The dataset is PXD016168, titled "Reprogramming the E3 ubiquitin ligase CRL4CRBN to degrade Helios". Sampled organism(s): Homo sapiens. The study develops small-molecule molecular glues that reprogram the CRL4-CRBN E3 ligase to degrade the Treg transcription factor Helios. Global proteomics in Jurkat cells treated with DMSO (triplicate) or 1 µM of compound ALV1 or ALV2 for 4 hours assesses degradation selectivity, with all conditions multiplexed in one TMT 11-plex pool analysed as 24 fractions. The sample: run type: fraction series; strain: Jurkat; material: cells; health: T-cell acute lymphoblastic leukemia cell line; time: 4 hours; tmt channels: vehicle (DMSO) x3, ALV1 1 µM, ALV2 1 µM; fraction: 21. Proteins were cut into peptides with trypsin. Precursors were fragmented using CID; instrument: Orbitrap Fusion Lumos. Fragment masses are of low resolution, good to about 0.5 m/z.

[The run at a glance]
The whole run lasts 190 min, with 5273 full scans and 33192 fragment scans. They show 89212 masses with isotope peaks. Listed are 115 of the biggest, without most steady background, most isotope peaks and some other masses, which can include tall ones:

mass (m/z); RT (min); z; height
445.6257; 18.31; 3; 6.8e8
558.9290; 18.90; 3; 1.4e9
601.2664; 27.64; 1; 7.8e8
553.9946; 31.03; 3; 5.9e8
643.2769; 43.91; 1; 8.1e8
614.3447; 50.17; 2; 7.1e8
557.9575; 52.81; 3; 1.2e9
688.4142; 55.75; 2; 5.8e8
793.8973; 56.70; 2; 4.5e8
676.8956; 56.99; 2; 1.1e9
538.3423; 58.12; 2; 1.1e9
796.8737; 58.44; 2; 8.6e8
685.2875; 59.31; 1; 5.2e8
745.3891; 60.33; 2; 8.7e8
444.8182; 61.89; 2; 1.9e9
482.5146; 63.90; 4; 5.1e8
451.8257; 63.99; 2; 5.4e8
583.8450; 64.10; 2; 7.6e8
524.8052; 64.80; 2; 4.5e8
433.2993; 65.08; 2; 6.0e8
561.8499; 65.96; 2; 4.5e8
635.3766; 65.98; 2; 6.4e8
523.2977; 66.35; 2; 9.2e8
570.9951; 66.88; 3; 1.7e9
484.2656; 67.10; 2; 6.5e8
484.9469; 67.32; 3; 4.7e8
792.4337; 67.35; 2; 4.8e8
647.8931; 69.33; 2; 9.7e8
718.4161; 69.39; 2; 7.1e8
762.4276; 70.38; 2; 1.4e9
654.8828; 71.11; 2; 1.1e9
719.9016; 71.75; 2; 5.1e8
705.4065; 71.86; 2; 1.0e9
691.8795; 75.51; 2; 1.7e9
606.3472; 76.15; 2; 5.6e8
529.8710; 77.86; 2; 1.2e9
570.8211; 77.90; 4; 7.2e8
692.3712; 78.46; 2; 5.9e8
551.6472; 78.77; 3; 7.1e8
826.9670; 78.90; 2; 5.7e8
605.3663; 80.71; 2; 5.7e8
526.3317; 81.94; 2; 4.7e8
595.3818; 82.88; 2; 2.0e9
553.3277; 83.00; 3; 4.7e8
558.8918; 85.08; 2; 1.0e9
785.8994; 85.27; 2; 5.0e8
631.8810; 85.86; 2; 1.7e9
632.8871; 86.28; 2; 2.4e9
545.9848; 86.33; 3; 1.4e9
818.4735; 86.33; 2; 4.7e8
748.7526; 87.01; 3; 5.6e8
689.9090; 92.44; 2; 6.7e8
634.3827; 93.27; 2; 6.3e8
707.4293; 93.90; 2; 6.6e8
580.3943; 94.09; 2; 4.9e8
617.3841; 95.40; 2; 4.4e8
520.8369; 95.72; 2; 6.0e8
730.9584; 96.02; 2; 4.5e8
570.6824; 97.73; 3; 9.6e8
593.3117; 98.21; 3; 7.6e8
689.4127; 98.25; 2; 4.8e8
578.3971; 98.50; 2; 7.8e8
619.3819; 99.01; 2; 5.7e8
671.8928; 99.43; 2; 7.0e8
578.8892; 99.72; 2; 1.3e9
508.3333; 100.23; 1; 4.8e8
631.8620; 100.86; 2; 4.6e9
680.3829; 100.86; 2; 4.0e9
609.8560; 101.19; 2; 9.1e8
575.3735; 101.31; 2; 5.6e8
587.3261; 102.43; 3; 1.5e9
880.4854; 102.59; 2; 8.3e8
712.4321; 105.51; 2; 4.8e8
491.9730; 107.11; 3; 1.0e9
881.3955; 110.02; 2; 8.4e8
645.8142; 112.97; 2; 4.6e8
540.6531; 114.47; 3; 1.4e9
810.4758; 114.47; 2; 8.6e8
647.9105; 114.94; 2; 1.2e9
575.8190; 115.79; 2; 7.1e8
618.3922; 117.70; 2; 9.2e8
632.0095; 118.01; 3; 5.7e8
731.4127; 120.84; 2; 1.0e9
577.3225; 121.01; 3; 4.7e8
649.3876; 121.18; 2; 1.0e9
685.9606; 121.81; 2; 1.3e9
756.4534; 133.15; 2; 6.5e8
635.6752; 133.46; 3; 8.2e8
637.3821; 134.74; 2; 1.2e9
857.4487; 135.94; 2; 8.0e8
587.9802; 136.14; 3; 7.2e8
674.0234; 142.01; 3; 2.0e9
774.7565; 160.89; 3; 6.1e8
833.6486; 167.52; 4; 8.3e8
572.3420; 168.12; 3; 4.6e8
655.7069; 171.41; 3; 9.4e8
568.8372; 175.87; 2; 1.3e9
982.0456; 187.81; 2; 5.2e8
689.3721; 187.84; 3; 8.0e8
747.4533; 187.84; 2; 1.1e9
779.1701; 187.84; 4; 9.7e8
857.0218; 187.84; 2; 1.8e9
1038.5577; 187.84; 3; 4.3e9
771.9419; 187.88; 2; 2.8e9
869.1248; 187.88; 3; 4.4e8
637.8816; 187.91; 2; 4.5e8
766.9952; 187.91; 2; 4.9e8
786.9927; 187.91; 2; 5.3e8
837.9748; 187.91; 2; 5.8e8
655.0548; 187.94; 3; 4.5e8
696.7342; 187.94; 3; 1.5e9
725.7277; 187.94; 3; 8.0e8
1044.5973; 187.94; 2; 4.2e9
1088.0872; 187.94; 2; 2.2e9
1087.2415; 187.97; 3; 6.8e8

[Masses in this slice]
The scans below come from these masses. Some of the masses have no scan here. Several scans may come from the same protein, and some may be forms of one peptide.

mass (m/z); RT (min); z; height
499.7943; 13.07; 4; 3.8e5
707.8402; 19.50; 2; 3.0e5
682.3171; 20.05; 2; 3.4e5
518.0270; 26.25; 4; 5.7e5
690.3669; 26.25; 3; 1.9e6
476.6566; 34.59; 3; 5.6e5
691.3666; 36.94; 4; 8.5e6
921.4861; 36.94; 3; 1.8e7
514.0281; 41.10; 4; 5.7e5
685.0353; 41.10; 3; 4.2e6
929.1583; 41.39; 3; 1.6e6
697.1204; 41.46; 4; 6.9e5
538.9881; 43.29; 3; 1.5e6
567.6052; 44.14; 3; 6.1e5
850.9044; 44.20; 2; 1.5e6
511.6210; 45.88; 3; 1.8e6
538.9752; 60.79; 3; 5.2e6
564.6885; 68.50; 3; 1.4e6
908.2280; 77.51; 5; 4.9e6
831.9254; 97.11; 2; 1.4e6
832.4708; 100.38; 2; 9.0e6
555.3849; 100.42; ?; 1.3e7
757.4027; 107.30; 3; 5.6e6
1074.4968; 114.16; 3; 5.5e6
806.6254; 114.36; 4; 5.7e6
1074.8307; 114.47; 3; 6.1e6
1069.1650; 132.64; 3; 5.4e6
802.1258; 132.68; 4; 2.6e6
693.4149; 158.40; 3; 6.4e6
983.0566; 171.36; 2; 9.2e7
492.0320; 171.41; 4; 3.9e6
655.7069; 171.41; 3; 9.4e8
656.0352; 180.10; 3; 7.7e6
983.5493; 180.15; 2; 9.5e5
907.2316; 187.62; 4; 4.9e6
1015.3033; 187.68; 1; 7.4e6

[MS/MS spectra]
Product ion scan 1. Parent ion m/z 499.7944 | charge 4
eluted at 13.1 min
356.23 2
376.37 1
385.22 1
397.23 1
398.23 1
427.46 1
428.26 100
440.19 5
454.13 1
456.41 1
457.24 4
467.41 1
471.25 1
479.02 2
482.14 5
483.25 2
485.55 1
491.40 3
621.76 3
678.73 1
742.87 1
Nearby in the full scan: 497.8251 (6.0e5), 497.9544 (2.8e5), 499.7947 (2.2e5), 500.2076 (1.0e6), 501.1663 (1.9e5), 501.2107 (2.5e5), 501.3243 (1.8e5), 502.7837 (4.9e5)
Proposed peptide: [TMT6plex]-K[TMT6plex]QPVSQDNQHK[TMT6plex] (probable)
Protein: CASP8-associated protein 2 (CASP8AP2, Q9UKL3)
Fragment assignments: y9^3+ = 428.26, b7^2+ = 621.76

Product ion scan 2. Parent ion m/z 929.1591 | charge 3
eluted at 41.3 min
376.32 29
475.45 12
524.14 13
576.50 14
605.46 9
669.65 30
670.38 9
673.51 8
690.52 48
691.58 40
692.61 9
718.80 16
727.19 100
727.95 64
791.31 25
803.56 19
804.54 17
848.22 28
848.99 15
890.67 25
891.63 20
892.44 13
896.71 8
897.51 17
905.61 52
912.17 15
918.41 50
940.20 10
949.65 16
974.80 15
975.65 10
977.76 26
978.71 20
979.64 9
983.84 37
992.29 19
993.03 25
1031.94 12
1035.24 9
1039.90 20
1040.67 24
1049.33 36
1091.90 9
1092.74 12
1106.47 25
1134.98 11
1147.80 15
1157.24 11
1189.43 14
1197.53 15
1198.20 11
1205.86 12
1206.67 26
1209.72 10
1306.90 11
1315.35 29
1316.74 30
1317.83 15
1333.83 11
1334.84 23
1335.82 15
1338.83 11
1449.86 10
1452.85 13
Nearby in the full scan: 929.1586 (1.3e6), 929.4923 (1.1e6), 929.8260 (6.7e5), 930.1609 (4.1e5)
Proposed peptide: [TMT6plex]-K[TMT6plex]SEENYQDQNNSSINTVK[TMT6plex] (confident)
Protein: CASP8-associated protein 2 (CASP8AP2, Q9UKL3)
Fragment assignments: b8^2+ = 727.19, y4 = 690.52, b7^2+ = 669.65, y10-17 = 1316.74, y1 = 376.32, b10^2+ = 848.22, y7 = 977.76, y6 = 890.67, b9^2+ = 791.31, y7 M+1 = 978.71, y5 or b3 = 803.56, y15^2+ or b13^2+ = 992.29, y10-17 M+1 = 1317.83, y3 = 576.50, b5^2+ = 524.14, b8 = 1452.85, y2 = 475.45, b17^2+ or y9 = 1205.86, y10 = 1333.83, b6 = 1209.72, b6^2+ = 605.46, y4-17 = 673.51

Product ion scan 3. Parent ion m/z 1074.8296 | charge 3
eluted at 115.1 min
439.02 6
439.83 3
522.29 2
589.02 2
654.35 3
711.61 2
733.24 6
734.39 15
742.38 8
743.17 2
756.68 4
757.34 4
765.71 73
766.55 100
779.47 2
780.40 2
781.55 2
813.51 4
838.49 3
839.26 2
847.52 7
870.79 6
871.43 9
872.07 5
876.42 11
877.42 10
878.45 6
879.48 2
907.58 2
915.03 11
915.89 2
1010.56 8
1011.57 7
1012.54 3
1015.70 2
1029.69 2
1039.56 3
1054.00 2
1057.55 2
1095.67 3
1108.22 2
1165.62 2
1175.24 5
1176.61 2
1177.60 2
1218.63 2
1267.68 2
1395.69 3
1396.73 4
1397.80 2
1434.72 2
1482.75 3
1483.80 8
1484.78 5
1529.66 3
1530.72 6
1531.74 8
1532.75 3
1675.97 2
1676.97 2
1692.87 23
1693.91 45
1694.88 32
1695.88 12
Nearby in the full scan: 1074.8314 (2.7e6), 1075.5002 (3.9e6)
Proposed peptide: [TMT6plex]-YSLADQTSGDQSPLPPC[Carbamidomethyl]TPTPPC[Carbamidomethyl]AEM[Oxidation]R selected as M+1 (possible); [TMT6plex]-YSLADQTSGDQ[Deamidated]SPLPPC[Carbamidomethyl]TPTPPC[Carbamidomethyl]AEM[Oxidation]R (unlikely)
A deamidated peptide is hard to tell from a heavier isotope of the unmodified one.
Protein: Tyrosine-protein phosphatase non-receptor type 11 (PTPN11, Q06124), if the peptide is right
Fragment assignments (best match): y13^2+ = 765.71, b14 = 1692.87, y7 = 876.42, b12 = 1482.75, y13 = 1529.66, b8 = 1095.67, b11 = 1395.69, y9-17 = 1057.55

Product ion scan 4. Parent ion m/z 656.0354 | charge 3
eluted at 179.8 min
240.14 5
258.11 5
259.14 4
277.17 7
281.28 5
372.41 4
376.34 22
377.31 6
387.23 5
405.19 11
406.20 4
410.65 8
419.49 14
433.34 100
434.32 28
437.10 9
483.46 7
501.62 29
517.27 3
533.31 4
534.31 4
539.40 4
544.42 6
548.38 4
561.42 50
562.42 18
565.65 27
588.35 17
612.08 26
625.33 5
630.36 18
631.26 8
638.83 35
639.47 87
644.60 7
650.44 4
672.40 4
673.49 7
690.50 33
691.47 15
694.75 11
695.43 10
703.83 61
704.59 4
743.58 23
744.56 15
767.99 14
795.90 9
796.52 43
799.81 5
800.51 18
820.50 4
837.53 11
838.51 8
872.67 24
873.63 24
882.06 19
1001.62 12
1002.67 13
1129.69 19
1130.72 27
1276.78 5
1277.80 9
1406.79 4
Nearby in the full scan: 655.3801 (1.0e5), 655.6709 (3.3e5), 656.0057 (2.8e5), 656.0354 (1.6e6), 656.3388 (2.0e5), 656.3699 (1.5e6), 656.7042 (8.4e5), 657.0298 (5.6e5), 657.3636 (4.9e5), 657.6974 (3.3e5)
Proposed peptide: [TMT6plex]-ISSLLEEQFQ[Deamidated]QGK[TMT6plex] (probable); [TMT6plex]-ISSLLEEQFQQ[Deamidated]GK[TMT6plex] (unlikely)
Localization is not certain.
Protein: Small ribosomal subunit protein eS8 (RPS8, P62241)
Fragment assignments (best match): y2 = 433.34, b10^2+ = 703.83, y3 = 561.42, b9^2+ = 638.83, y4 = 690.50, b7^2+ = 501.62, y2 M+1 = 434.32, b8^2+ = 565.65, b6 = 872.67, b5 = 743.58, y1 = 376.34, b8 = 1129.69, y3 M+1 = 562.42, b4 = 630.36, y4 M+1 = 691.47, y5^2+ = 419.49, b7 = 1001.62, y5 = 837.53, b6^2+ = 437.10, b12^2+ = 795.90, b4 M+1 = 631.26, y6^2+ = 483.46, y4-17 = 673.49, y1 M+1 = 377.31, y3-17 = 544.42, b9 = 1276.78, y3^2+ = 281.28, y4-18 = 672.40, y5-17 = 820.50, b3 = 517.27

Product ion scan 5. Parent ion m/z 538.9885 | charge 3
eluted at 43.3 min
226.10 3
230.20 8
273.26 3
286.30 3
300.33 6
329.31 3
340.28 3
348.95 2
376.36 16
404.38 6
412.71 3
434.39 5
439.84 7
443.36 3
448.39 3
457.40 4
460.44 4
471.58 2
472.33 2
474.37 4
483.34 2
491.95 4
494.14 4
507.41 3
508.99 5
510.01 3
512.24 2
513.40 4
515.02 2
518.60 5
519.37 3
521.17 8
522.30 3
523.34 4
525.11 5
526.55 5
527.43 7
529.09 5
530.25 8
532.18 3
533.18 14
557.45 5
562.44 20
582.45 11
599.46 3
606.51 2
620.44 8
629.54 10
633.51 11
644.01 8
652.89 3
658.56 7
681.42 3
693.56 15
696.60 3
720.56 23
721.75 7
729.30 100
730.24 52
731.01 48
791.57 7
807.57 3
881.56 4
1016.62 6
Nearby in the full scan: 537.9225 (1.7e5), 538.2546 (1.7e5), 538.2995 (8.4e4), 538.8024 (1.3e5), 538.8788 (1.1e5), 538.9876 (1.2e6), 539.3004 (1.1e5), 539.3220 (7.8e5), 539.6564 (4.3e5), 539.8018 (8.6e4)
Proposed peptide: [TMT6plex]-VNRPQASAWK[TMT6plex] (confident)
Protein: Chromodomain-helicase-DNA-binding protein 8 (CHD8, Q9HCK8)
Fragment assignments: y4 = 720.56, y2 = 562.44, y1 = 376.36, prec-18^3+ = 533.18, b3-17 = 582.45, y3 = 633.51, b9^2+ = 620.44, y9^2+ = 644.01, y5 = 791.57, b8^2+ = 527.43, y4 M+1 = 721.75, y7 = 1016.62, y7^2+ = 508.99, b7^2+ = 491.95, y6^2+ = 460.44, b4 = 696.60, b2 = 443.36, b3 = 599.46, b1 = 329.31, b6^2+ = 448.39

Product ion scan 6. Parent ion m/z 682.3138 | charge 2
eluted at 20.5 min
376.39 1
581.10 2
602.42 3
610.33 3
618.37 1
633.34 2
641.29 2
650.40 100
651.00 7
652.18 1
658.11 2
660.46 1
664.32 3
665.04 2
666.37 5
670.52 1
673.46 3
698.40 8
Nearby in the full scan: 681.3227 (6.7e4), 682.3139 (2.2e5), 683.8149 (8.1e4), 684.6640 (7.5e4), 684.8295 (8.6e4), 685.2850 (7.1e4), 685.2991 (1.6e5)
Proposed peptide: [TMT6plex]-SSM[Oxidation]DSC[Carbamidomethyl]LYR (possible)
Protein: Protein TANC2 (TANC2, Q9HCD6), if the peptide is right
Fragment assignments: y5 = 698.40, b4 = 666.37, prec-18^2+ = 673.46

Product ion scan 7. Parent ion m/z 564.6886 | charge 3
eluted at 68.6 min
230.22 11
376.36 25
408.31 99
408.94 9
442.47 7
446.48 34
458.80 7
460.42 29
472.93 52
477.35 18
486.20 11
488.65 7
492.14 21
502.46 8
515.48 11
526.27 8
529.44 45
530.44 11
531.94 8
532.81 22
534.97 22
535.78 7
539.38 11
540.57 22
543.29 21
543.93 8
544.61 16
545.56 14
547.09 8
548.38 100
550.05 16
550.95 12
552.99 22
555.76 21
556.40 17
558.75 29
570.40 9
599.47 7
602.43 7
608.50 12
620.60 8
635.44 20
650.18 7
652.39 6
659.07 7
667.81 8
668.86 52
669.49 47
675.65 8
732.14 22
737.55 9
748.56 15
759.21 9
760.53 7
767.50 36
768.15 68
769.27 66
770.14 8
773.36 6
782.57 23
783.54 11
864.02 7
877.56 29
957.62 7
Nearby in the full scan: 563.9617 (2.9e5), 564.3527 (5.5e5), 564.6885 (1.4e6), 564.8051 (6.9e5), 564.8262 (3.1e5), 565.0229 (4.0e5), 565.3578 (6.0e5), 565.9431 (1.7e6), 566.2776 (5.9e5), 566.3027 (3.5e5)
Proposed peptide: [TMT6plex]-LK[TMT6plex]DELASTK[TMT6plex] (probable)
Protein: B-cell receptor-associated protein 31 (BCAP31, P51572)
Fragment assignments: b3^2+ = 408.31, b4^2+ = 472.93, b5^2+ = 529.44, y2-17 = 460.42, y6 = 877.56, prec-18^3+ = 558.75, y1 = 376.36, y4 = 635.44, y2 = 477.35, y5 = 748.56, b7^2+ = 608.50, y8^2+ = 675.65, b7-18^2+ = 599.47, b8^2+ = 659.07

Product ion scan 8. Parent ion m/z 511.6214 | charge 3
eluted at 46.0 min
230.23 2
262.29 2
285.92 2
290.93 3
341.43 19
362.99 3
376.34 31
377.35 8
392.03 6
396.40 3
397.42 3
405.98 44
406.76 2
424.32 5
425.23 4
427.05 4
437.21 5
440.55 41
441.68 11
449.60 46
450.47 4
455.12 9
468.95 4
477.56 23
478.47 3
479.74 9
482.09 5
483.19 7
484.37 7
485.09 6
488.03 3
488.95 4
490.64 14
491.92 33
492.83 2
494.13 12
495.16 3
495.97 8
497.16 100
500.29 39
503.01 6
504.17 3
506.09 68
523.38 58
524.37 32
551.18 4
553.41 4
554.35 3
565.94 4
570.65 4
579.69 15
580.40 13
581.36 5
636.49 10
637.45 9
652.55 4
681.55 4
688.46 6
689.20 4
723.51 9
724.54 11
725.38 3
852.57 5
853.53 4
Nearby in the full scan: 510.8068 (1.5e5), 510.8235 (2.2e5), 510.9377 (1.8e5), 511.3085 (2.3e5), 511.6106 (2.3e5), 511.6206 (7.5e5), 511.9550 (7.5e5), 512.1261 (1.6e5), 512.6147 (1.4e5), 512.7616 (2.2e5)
Proposed peptide: [TMT6plex]-GHEQESLFK[TMT6plex] (confident)
Protein: Zinc finger protein ZXDC (ZXDC, Q2QGD7)
Fragment assignments: y2 = 523.38, b6^2+ = 449.60, b5^2+ = 405.98, b6-18^2+ = 440.55, y1 = 376.34, b4^2+ = 341.43, b8^2+ = 579.69, y6^2+ = 490.64, y3 = 636.49, y4 = 723.51, y1 M+1 = 377.35, b2 = 424.32, y5 = 852.57, b3 = 553.41, b4 = 681.55, a2 = 396.40

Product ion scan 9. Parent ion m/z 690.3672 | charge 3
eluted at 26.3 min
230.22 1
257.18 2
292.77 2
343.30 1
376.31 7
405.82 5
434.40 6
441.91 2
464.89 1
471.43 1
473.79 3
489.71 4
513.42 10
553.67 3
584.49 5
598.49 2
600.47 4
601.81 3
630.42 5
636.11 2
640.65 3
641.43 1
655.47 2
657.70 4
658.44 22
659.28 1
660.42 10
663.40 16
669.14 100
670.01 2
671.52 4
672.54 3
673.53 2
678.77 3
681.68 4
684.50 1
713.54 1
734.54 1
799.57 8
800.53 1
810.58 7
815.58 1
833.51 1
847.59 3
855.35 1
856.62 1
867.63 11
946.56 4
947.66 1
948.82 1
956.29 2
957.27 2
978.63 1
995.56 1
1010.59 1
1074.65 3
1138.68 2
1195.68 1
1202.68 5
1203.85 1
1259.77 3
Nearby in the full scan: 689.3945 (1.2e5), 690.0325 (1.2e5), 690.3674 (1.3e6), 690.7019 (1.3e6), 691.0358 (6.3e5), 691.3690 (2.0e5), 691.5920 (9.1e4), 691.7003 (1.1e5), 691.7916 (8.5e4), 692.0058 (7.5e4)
Proposed peptide: [TMT6plex]-LQEAQM[Oxidation]QQGPEAHK[TMT6plex] (confident)
Protein: mRNA export factor GLE1 (GLE1, Q53GS7)
Fragment assignments: y6 = 867.63, y2 = 513.42, b5 = 799.57, y5 = 810.58, y1 = 376.31, y6^2+ = 434.40, y3 = 584.49, y5^2+ = 405.82, b9^2+ = 630.42, b8 = 1202.68, b3 = 600.47, b6 = 946.56, b4 = 671.52, b13^2+ = 847.59, b9 = 1259.77, b7 = 1074.65, y3^2+ = 292.77, b6 M+1 = 947.66, b5 M+1 = 800.53, b8 M+1 = 1203.85

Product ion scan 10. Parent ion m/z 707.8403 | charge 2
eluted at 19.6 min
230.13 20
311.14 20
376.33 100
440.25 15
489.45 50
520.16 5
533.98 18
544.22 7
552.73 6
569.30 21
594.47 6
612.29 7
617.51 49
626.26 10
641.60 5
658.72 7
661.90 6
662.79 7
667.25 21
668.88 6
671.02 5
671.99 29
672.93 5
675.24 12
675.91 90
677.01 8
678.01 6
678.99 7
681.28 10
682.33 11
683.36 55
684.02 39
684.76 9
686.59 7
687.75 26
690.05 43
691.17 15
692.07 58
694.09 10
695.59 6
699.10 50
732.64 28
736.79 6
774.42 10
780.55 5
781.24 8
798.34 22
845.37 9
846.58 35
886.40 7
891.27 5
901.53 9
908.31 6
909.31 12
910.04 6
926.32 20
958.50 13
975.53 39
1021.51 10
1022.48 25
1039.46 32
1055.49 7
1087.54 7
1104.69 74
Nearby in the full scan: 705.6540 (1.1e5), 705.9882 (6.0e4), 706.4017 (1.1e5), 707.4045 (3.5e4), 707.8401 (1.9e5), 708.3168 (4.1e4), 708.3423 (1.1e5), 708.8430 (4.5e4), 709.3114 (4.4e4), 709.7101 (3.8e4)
Proposed peptide: YM[Oxidation]EENDQLK[TMT6plex] (confident)
Protein: B-cell receptor-associated protein 31 (BCAP31, P51572)
Fragment assignments: y1 = 376.33, y7 = 1104.69, b5 = 683.36, y2 = 489.45, prec-18^2+ = 699.10, y3 = 617.51, y6 = 975.53, y5 = 846.58, b8 = 1039.46, y4 = 732.64, b8-17 = 1022.48, b6 = 798.34, b4 = 569.30, b2 = 311.14, b7 = 926.32, b3 = 440.25, y6-17 = 958.50, b7-17 = 909.31, b8-18 = 1021.51, b6-17 = 781.24, y7-17 = 1087.54, b7-18 = 908.31

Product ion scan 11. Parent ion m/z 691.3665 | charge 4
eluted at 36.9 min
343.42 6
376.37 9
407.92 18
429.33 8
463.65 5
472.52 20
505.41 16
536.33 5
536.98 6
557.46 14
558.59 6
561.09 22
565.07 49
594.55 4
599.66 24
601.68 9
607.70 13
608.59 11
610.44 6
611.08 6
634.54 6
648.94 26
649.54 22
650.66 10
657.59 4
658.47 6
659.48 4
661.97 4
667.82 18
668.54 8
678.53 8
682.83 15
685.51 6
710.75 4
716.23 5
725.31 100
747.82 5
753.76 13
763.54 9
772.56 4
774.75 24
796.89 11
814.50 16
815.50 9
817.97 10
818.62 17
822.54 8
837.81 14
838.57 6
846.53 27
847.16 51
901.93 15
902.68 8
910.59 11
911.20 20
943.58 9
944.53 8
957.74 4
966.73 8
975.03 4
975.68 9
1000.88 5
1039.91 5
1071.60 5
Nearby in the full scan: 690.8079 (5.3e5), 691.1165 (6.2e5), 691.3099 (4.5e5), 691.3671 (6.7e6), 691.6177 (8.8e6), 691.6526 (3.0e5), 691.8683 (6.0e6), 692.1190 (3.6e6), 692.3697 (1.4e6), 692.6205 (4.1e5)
Proposed peptide: [TMT6plex]-AQQQEEQGSVNDVK[TMT6plex]EEEK[TMT6plex] (confident)
Protein: Ribosomal biogenesis protein LAS1L (LAS1L, Q9Y4W2)
Fragment assignments: y8^2+ = 725.31, y11^3+ or b8^2+ = 565.07, y11^2+ = 846.53, b10-18^2+ = 648.94, y9^2+ = 774.75, y5^2+ = 561.09, y2 = 505.41, b5 = 814.50, b3 = 557.46, y12^2+ = 910.59, y10^2+ = 817.97, b6 = 943.58, y1 = 376.37, b5 M+1 = 815.50, y4 = 763.54, b2 = 429.33, y3 = 634.54, b4 = 685.51, b3 M+1 = 558.59, y6^2+ = 610.44, b7 = 1071.60, b14^2+ = 1000.88, y13^2+ = 975.03, b12^2+ = 772.56

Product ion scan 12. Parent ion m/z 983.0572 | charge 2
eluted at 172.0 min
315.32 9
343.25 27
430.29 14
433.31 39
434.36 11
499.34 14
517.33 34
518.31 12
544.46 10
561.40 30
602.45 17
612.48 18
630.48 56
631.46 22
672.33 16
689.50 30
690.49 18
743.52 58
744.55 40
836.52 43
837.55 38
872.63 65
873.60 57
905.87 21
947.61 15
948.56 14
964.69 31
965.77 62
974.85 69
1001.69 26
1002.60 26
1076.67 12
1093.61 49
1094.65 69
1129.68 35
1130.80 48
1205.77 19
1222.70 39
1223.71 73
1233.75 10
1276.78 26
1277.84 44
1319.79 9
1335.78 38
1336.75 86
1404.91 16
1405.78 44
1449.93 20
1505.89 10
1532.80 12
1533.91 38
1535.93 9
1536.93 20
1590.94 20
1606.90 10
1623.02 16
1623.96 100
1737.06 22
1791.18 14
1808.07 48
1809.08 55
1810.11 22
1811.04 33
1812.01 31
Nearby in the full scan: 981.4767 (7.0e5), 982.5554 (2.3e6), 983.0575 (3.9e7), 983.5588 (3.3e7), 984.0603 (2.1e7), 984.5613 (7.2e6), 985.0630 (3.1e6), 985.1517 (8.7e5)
Relative to scan 4, the neutral mass is about 0.98 Da lighter. Shared peaks include scan 4's b4, b5, b6, b7, b8, b9, y2 and y3.
Proposed peptide: [TMT6plex]-ISSLLEEQFQQGK[TMT6plex] (confident)
Protein: Small ribosomal subunit protein eS8 (RPS8, P62241)
Fragment assignments: b6 = 872.63, b5 = 743.52, b4 = 630.48, y7 = 1093.61, y5 = 836.52, y8 = 1222.70, y2 = 433.31, y9 = 1335.78, b8 = 1129.68, b3 = 517.33, y6 = 964.69, y4 = 689.50, y3 = 561.40, b1 = 343.25, b7 = 1001.69, b9 = 1276.78, b4 M+1 = 631.46, b4-18 = 612.48, a4 = 602.45, b10 = 1404.91, y4-17 = 672.33, y12 = 1623.02, y6-17 = 947.61, b3-18 = 499.34, b2 = 430.29, y7-17 = 1076.67, b11 = 1532.80, b3 M+1 = 518.31, y2 M+1 = 434.36, y3-17 = 544.46, y11 = 1535.93, a1 = 315.32

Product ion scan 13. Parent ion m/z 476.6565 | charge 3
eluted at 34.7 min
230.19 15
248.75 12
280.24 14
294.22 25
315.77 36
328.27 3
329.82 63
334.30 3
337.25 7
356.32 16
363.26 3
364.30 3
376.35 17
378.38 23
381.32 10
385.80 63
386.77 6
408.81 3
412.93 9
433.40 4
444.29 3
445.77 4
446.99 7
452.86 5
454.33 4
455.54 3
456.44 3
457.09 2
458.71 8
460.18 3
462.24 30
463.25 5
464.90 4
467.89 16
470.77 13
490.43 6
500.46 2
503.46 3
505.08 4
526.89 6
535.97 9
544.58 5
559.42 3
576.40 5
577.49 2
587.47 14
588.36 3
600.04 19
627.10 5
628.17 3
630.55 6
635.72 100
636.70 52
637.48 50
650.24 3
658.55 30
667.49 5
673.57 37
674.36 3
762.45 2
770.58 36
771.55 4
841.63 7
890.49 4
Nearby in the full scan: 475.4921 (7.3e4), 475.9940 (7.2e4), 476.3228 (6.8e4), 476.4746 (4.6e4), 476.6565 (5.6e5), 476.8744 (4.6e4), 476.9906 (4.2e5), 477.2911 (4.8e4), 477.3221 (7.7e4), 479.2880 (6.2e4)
Proposed peptide: [TMT6plex]-K[TMT6plex]APPVTK[TMT6plex] (confident)
Protein: CASP8-associated protein 2 (CASP8AP2, Q9UKL3)
Fragment assignments: b2^2+ = 329.82, y5^2+ = 385.80, y4 = 673.57, y5 = 770.58, b2 = 658.55, b1^2+ = 294.22, b3^2+ = 378.38, y1 = 376.35, b1 = 587.47, prec-18^3+ = 470.77, y4^2+ = 337.25, y6 = 841.63, a2 = 630.55, b6^2+ = 526.89, y3 = 576.40, y5 M+1 = 771.55, b1 M+1 = 588.36, y3 M+1 = 577.49

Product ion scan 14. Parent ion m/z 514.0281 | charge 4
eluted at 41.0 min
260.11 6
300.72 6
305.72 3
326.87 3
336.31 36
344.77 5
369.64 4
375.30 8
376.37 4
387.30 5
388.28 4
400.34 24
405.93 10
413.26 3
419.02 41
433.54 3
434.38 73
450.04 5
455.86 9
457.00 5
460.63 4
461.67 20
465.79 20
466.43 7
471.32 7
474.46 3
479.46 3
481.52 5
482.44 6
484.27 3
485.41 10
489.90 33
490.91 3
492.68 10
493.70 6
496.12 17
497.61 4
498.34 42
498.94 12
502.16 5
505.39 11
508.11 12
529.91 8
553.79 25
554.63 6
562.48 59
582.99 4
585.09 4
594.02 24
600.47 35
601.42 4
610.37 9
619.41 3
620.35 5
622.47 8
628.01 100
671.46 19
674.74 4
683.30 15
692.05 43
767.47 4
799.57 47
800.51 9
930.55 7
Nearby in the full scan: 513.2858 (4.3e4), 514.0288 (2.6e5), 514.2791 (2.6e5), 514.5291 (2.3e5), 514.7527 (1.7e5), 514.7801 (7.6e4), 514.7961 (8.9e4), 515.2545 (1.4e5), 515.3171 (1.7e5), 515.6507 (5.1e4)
Relative to scan 9, the neutral mass is about 16.00 Da lighter. Shared peaks include that scan's b3, b4, b5, y5^2+ and y6^2+. Moved by the same mass, divided by the ion's charge: scan 9's b6 to 930.55, b9^2+ to 622.47.
Proposed peptide: [TMT6plex]-LQEAQMQQGPEAHK[TMT6plex] (confident)
Protein: mRNA export factor GLE1 (GLE1, Q53GS7)
Fragment assignments: y9^2+ = 628.01, y6^2+ = 434.38, y8^2+ = 562.48, b5 = 799.57, y10^2+ = 692.05, y7^2+ = 498.34, y9^3+ = 419.02, b3 = 600.47, b8^2+ = 594.02, b5^2+ = 400.34, y10^3+ = 461.67, b4 = 671.46, y5^2+ = 405.93, y11^3+ = 485.41, b5 M+1 = 800.51, b7^2+ = 529.91, b9^2+ = 622.47, b6 = 930.55, b2 = 471.32, b3 M+1 = 601.42

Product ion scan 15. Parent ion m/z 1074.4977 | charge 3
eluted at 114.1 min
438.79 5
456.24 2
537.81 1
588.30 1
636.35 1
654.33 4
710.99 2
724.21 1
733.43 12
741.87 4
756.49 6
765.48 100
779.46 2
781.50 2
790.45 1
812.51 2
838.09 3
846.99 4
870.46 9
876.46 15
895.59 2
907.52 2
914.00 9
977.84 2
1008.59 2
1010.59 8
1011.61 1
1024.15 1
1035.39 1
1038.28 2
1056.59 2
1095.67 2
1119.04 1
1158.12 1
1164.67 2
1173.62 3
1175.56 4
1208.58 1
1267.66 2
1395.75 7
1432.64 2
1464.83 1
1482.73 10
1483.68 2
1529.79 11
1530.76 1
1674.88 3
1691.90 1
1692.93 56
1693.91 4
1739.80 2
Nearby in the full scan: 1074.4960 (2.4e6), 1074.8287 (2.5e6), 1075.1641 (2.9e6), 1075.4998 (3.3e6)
Proposed peptide: [TMT6plex]-YSLADQTSGDQSPLPPC[Carbamidomethyl]TPTPPC[Carbamidomethyl]AEM[Oxidation]R (confident)
Protein: Tyrosine-protein phosphatase non-receptor type 11 (PTPN11, Q06124)
Fragment assignments: y13^2+ = 765.48, b14 = 1692.93, y7 = 876.46, y13 = 1529.79, b12 = 1482.73, y15^2+ = 870.46, y16^2+ = 914.00, b11 = 1395.75, y13-18^2+ = 756.49, y7^2+ = 438.79, b12^2+ = 741.87, b14 M+1 = 1693.91, y10 = 1175.56, b14^2+ = 846.99, b20^2+ = 1173.62, b14-18 = 1674.88, b14-18^2+ = 838.09, b7 = 1008.59, b10 = 1267.66, b13-18^2+ = 781.50, b20-18^2+ = 1164.67, y12 = 1432.64, b6 = 907.52, b8 = 1095.67, b12 M+1 = 1483.68, y13 M+1 = 1530.76

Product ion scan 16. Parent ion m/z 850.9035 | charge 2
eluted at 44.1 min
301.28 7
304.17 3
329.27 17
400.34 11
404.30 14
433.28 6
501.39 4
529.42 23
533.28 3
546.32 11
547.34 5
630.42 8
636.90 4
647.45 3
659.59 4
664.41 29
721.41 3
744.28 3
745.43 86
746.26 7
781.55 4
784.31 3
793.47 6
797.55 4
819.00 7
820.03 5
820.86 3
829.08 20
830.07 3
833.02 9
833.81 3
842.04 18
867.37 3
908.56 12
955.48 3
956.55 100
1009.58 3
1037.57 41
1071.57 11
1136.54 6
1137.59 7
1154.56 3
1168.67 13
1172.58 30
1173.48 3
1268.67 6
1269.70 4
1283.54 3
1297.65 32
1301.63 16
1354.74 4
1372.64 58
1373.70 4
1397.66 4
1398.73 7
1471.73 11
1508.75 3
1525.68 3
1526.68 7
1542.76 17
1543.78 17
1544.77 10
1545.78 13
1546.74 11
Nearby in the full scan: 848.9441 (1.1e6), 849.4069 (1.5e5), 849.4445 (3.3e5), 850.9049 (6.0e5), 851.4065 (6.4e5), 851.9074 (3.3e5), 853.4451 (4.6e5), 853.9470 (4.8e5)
Proposed peptide: [TMT6plex]-VAETDYEMETQR (confident)
Protein: Neurofibromin (NF1, P21359)
Fragment assignments: y7 = 956.55, b5 = 745.43, y11 = 1372.64, b7 = 1037.57, b9 = 1297.65, y9 = 1172.58, y5 = 664.41, b3 = 529.42, prec-18^2+ = 842.04, b1 = 329.27, y10 = 1301.63, y3 = 404.30, b8 = 1168.67, b6 = 908.56, b2 = 400.34, y8 = 1071.57, b4 = 630.42, a1 = 301.28, b10 = 1398.73, b11 = 1526.68, b5 M+1 = 746.26, y6 = 793.47, a3 = 501.39, y11-18 = 1354.74, y11 M+1 = 1373.70, y10-18 = 1283.54, y9-18 = 1154.56, b11-18 = 1508.75, y5-17 = 647.45, a7 = 1009.58, y4 = 533.28, y9 M+1 = 1173.48

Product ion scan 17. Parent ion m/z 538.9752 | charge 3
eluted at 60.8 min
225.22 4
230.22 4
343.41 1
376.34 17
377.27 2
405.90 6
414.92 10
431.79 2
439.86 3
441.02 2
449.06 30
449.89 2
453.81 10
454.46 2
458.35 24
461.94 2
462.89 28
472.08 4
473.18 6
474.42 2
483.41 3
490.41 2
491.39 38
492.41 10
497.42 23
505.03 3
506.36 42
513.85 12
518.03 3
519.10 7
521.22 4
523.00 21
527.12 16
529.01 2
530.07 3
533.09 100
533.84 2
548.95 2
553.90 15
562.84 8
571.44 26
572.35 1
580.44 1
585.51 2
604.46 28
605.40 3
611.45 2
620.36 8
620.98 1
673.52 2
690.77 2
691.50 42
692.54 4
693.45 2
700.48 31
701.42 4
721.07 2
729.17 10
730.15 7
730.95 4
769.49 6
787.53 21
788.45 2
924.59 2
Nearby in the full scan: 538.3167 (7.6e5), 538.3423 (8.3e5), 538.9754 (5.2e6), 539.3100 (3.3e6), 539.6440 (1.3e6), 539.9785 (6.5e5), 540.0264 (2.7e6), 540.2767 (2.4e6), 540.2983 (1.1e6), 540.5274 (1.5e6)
Proposed peptide: [TMT6plex]-ILDESHSIDK[TMT6plex] (confident)
Protein: Chromodomain-helicase-DNA-binding protein 8 (CHD8, Q9HCK8)
Fragment assignments: prec-18^3+ = 533.09, b7^2+ = 506.36, y4 = 691.50, y2 = 491.39, b4 = 700.48, b6^2+ = 462.89, y3 = 604.46, b3 = 571.44, y6^2+ = 458.35, b7-18^2+ = 497.42, y7^2+ = 523.00, b5 = 787.53, y1 = 376.34, b8-18^2+ = 553.90, y7-18^2+ = 513.85, b6-18^2+ = 453.81, y2 M+1 = 492.41, y5^2+ = 414.92, b9^2+ = 620.36, b8^2+ = 562.84, b5-18 = 769.49, b4 M+1 = 701.42, y4 M+1 = 692.54, y3 M+1 = 605.40, y4-18 = 673.52, y1 M+1 = 377.27, b5 M+1 = 788.45, b6 = 924.59, b3 M+1 = 572.35

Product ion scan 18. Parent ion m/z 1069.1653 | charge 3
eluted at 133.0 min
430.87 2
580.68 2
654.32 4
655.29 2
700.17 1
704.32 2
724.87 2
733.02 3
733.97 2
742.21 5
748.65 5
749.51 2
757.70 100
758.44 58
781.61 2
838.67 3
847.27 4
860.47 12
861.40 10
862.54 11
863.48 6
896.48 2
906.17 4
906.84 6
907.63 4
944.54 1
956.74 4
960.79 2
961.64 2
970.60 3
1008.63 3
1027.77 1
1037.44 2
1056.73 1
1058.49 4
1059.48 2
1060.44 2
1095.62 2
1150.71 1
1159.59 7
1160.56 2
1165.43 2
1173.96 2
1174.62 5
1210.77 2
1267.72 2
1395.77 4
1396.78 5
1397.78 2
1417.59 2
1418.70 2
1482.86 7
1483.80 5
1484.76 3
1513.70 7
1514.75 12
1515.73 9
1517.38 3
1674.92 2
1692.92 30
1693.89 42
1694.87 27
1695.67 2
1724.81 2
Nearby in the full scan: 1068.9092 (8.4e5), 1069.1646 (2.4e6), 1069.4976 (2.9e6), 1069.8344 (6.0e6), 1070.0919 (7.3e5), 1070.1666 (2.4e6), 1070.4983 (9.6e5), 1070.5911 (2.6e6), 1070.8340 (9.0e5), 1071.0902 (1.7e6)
Relative to scan 15, this peptide measures about 16.00 Da lighter. Recurring here: scan 15's b7, b8, b10, b11, b12, b14 and b14^2+. Moved by the same mass, divided by the ion's charge: that scan's y7 to 860.47, y7^2+ to 430.87, y10 to 1159.59, y13 to 1513.70, y13^2+ to 757.70.
Proposed peptide: [TMT6plex]-YSLADQTSGDQSPLPPC[Carbamidomethyl]TPTPPC[Carbamidomethyl]AEMR (probable)
Protein: Tyrosine-protein phosphatase non-receptor type 11 (PTPN11, Q06124)
Fragment assignments: y13^2+ = 757.70, b14 = 1692.92, y7 = 860.47, y15^2+ = 862.54, y13 = 1513.70, b12 = 1482.86, y10 = 1159.59, b12 M+1 = 1483.80, b14^2+ = 847.27, b11 = 1395.77, y16^2+ = 906.17, y9 = 1058.49, b7 = 1008.63, b14-18 = 1674.92, y10 M+1 = 1160.56, y7^2+ = 430.87, b8 = 1095.62, b10 = 1267.72, y9 M+1 = 1059.48

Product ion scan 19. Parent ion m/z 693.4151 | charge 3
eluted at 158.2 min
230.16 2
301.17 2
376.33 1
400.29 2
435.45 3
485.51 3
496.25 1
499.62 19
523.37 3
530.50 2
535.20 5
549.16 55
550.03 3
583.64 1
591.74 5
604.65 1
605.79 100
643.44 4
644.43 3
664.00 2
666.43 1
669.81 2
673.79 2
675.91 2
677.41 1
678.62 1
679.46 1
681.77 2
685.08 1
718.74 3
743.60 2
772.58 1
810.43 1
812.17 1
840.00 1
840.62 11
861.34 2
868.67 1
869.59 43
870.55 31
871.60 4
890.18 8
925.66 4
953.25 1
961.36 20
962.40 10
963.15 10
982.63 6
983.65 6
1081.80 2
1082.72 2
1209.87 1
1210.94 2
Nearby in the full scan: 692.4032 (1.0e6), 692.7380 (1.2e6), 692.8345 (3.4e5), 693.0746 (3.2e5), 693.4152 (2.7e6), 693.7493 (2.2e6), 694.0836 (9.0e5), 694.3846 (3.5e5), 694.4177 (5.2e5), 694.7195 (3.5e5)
Proposed peptide: unassigned

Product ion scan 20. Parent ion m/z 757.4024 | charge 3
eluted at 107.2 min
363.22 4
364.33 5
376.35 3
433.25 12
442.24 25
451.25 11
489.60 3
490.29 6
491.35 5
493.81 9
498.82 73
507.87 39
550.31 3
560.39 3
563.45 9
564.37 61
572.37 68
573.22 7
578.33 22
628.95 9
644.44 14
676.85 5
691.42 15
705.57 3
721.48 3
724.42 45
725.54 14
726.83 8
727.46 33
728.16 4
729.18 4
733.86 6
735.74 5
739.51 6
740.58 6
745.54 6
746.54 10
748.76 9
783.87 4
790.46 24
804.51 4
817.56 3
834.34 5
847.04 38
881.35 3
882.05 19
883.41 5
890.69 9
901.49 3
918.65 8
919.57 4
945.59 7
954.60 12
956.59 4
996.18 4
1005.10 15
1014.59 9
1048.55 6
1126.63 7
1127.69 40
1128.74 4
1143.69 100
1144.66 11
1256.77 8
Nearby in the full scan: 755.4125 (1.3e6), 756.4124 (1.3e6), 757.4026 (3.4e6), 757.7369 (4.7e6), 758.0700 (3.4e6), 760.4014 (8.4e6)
Proposed peptide: [TMT6plex]-HSSDASSLLPQNILSQTSR (confident)
Protein: WW domain-containing adapter protein with coiled-coil (WAC, Q9BTA9)
Fragment assignments: y10 = 1143.69, y10^2+ = 572.37, b9^2+ = 564.37, b9 = 1127.69, b8^2+ = 507.87, b14^2+ = 847.04, b5 = 727.46, b13^2+ = 790.46, y5 = 578.33, y6 = 691.42, b17^2+ = 1005.10, b16^2+ = 954.60, b7^2+ = 451.25, y10 M+1 = 1144.66, b8 = 1014.59, y11^2+ = 628.95, b15^2+ = 890.69, y10-18^2+ = 563.45, y11 = 1256.77, y8 = 918.65, b16-18^2+ = 945.59, y10-17 = 1126.63, b12^2+ = 733.86, b18^2+ = 1048.55, b7-18 = 883.41, b5^2+ = 364.33, b9 M+1 = 1128.74, y8 M+1 = 919.57, y3 = 363.22, y7 = 804.51, b7 = 901.49, y5-18 = 560.39

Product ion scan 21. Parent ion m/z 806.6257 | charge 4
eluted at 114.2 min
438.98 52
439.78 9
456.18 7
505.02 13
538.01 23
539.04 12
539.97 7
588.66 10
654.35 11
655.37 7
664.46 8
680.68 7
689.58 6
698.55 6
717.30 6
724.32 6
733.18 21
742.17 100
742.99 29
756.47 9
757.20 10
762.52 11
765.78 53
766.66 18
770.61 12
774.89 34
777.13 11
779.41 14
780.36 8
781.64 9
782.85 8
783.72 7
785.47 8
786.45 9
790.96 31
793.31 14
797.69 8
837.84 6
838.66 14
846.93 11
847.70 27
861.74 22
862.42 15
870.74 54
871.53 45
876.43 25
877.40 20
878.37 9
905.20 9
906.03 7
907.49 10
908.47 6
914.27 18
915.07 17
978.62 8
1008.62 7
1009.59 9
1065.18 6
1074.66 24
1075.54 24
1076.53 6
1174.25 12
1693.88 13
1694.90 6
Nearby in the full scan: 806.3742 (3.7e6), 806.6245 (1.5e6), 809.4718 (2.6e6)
Proposed peptide: [TMT6plex]-YSLADQTSGDQSPLPPC[Carbamidomethyl]TPTPPC[Carbamidomethyl]AEM[Oxidation]R selected as M+2 (likely); [TMT6plex]-YSLADQ[Deamidated]TSGDQSPLPPC[Carbamidomethyl]TPTPPC[Carbamidomethyl]AEM[Oxidation]R selected as M+1 (unlikely)
A deamidated peptide is hard to tell from a heavier isotope of the unmodified one.
Protein: Tyrosine-protein phosphatase non-receptor type 11 (PTPN11, Q06124)
Fragment assignments (best match): b12^2+ = 742.17, y15^2+ = 870.74, y13^2+ = 765.78, y7^2+ = 438.98, y7 = 876.43, y9 or b18^2+ = 1074.66, y9^2+ = 538.01, y16^2+ = 914.27, y6 or b5 = 779.41, b14^2+ = 846.93, y10^2+ = 588.66, b6 = 907.49, y16-18^2+ = 905.20, y13-18^2+ = 756.47, b13-18^2+ = 781.64, b4 = 664.46, b7 = 1008.62, b6 M+1 = 908.47, b11^2+ = 698.55

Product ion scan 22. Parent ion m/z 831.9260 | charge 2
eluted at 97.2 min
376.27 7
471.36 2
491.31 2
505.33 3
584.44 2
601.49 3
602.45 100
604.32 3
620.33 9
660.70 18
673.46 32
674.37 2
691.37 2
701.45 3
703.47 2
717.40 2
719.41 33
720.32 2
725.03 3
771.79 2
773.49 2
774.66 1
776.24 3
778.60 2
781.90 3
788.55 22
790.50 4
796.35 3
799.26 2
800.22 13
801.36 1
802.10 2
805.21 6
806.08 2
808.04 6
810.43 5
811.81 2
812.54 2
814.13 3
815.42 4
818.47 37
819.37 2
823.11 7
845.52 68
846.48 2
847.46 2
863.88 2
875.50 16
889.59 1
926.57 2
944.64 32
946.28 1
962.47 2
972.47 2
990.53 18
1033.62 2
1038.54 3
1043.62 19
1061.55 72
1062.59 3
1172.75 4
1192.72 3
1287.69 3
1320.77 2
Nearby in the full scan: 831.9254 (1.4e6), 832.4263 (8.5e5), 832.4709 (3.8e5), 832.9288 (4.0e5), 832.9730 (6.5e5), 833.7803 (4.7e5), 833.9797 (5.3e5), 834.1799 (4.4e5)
Proposed peptide: DVEFEVVGDAPEK[TMT6plex] (confident)
Protein: SUMO-activating enzyme subunit 2 (UBA2, Q9UBT2)
Fragment assignments: y3 = 602.45, b10 = 1061.55, y6 = 845.52, b7 = 818.47, b6 = 719.41, y4 = 673.46, y7 = 944.64, y5 = 788.55, y8 = 1043.62, y10^2+ = 660.70, b9 = 990.53, b8 = 875.50, b5 = 620.33, y1 = 376.27, prec-18^2+ = 823.11, a7 = 790.50, y9 = 1172.75, b10 M+1 = 1062.59, b6-18 = 701.45, y11^2+ = 725.03, y2 = 505.33, b12 = 1287.69, b9-18 = 972.47, b4 = 491.31, a9 = 962.47, a10 = 1033.62, y7-18 = 926.57, b6 M+1 = 720.32, b7 M+1 = 819.37, y6 M+1 = 846.48, y4 M+1 = 674.37

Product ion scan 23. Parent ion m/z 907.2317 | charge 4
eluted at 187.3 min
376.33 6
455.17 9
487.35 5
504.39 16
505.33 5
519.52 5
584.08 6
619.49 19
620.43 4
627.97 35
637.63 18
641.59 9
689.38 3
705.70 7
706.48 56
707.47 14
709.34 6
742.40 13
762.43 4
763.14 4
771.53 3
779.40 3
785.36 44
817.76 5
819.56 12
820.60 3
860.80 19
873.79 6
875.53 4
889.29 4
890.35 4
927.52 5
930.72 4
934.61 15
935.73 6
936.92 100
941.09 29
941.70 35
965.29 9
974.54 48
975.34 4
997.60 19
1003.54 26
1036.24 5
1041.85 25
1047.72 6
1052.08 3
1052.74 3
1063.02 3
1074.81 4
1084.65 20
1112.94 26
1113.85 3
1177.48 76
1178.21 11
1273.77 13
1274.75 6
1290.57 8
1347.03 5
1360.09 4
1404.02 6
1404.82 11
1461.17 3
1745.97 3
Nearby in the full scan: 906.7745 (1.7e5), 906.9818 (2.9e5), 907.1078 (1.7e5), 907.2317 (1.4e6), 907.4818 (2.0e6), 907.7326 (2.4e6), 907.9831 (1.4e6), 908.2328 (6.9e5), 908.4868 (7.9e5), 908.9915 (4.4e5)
Proposed peptide: [TMT6plex]-WINAGHEEDELK[TMT6plex]PFVEPELDISDQK[TMT6plex] (confident)
Protein: MAP/microtubule affinity-regulating kinase 3 (MARK3, P27448)
Fragment assignments: b20^3+ = 936.92, b16^2+ = 1177.48, y4 = 706.48, b21^3+ = 974.54, b16^3+ = 785.36, b12^3+ = 627.97, b12^2+ = 941.09, b22^3+ = 1003.54, b15^2+ = 1112.94, b23^3+ = 1041.85, b24^3+ = 1084.65, y3 = 619.49, b18^3+ = 860.80, b22-18^3+ or b22-17^3+ = 997.60, y9^2+ = 637.63, y2 = 504.39, y6 = 934.61, y4 M+1 = 707.47, b15^3+ = 742.40, y9 = 1273.77, y5 = 819.56, b9^2+ = 641.59, b6^2+ = 455.17, b18^2+ = 1290.57, y7 = 1047.72, b8^2+ = 584.08, y1 = 376.33, y9 M+1 = 1274.75, y13^2+ = 873.79, y6 M+1 = 935.73, y2-17 = 487.35, b19^2+ = 1347.03, y2 M+1 = 505.33, b7^2+ = 519.52, y3 M+1 = 620.43, b11^2+ = 762.43, b5 = 771.53, y4-17 = 689.38, y13 = 1745.97, y5 M+1 = 820.60, y14^2+ = 1052.08

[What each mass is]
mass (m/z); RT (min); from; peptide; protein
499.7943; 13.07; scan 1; [TMT6plex]-K[TMT6plex]QPVSQDNQHK[TMT6plex]; CASP8AP2
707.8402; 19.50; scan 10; YM[Oxidation]EENDQLK[TMT6plex]; BCAP31
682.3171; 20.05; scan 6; [TMT6plex]-SSM[Oxidation]DSC[Carbamidomethyl]LYR (uncertain); TANC2, if the peptide is right
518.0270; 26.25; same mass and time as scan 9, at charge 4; [TMT6plex]-LQEAQM[Oxidation]QQGPEAHK[TMT6plex]; GLE1
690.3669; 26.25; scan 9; [TMT6plex]-LQEAQM[Oxidation]QQGPEAHK[TMT6plex]; GLE1
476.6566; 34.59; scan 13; [TMT6plex]-K[TMT6plex]APPVTK[TMT6plex]; CASP8AP2
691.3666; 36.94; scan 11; [TMT6plex]-AQQQEEQGSVNDVK[TMT6plex]EEEK[TMT6plex]; LAS1L
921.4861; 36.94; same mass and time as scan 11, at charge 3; [TMT6plex]-AQQQEEQGSVNDVK[TMT6plex]EEEK[TMT6plex]; LAS1L
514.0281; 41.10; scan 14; [TMT6plex]-LQEAQMQQGPEAHK[TMT6plex]; GLE1
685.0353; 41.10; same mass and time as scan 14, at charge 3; [TMT6plex]-LQEAQMQQGPEAHK[TMT6plex]; GLE1
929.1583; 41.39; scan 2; [TMT6plex]-K[TMT6plex]SEENYQDQNNSSINTVK[TMT6plex]; CASP8AP2
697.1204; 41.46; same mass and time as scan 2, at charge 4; [TMT6plex]-K[TMT6plex]SEENYQDQNNSSINTVK[TMT6plex]; CASP8AP2
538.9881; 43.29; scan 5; [TMT6plex]-VNRPQASAWK[TMT6plex]; CHD8
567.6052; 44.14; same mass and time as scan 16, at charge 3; [TMT6plex]-VAETDYEMETQR; NF1
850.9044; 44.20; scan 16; [TMT6plex]-VAETDYEMETQR; NF1
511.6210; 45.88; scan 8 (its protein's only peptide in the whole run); [TMT6plex]-GHEQESLFK[TMT6plex]; ZXDC (rests on one peptide)
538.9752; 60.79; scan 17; [TMT6plex]-ILDESHSIDK[TMT6plex]; CHD8
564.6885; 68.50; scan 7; [TMT6plex]-LK[TMT6plex]DELASTK[TMT6plex]; BCAP31
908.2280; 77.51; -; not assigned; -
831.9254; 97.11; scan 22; DVEFEVVGDAPEK[TMT6plex]; UBA2
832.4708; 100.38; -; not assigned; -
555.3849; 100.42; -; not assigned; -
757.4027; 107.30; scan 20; [TMT6plex]-HSSDASSLLPQNILSQTSR; WAC
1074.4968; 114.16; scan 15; [TMT6plex]-YSLADQTSGDQSPLPPC[Carbamidomethyl]TPTPPC[Carbamidomethyl]AEM[Oxidation]R; PTPN11
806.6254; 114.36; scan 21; [TMT6plex]-YSLADQTSGDQSPLPPC[Carbamidomethyl]TPTPPC[Carbamidomethyl]AEM[Oxidation]R selected as M+2 (uncertain); PTPN11
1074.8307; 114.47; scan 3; [TMT6plex]-YSLADQTSGDQSPLPPC[Carbamidomethyl]TPTPPC[Carbamidomethyl]AEM[Oxidation]R selected as M+1 (uncertain); PTPN11, if the peptide is right
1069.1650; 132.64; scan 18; [TMT6plex]-YSLADQTSGDQSPLPPC[Carbamidomethyl]TPTPPC[Carbamidomethyl]AEMR; PTPN11
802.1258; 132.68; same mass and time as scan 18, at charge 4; [TMT6plex]-YSLADQTSGDQSPLPPC[Carbamidomethyl]TPTPPC[Carbamidomethyl]AEMR; PTPN11
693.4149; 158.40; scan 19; not assigned; -
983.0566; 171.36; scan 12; [TMT6plex]-ISSLLEEQFQQGK[TMT6plex]; RPS8
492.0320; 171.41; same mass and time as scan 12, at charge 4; [TMT6plex]-ISSLLEEQFQQGK[TMT6plex]; RPS8
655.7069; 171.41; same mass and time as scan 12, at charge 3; [TMT6plex]-ISSLLEEQFQQGK[TMT6plex]; RPS8
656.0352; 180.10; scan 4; [TMT6plex]-ISSLLEEQFQ[Deamidated]QGK[TMT6plex] (site uncertain); RPS8
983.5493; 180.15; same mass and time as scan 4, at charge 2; [TMT6plex]-ISSLLEEQFQ[Deamidated]QGK[TMT6plex] (site uncertain); RPS8
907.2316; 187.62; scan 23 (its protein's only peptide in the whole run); [TMT6plex]-WINAGHEEDELK[TMT6plex]PFVEPELDISDQK[TMT6plex]; MARK3 (rests on one peptide)
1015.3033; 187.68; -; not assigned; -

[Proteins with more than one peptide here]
- Scans 1, 2 and 13: 3 peptides of CASP8-associated protein 2 (CASP8AP2, Q9UKL3). These scans cover residues 571-581, 1213-1230 and 1883-1889 of its 1982 residues.
- Scans 5 and 17: 2 peptides of Chromodomain-helicase-DNA-binding protein 8 (CHD8, Q9HCK8). These scans cover residues 729-738 and 788-797 of its 2581 residues.
- Scans 7 and 10: 2 peptides of B-cell receptor-associated protein 31 (BCAP31, P51572). These scans cover residues 150-158 and 191-199 of its 246 residues.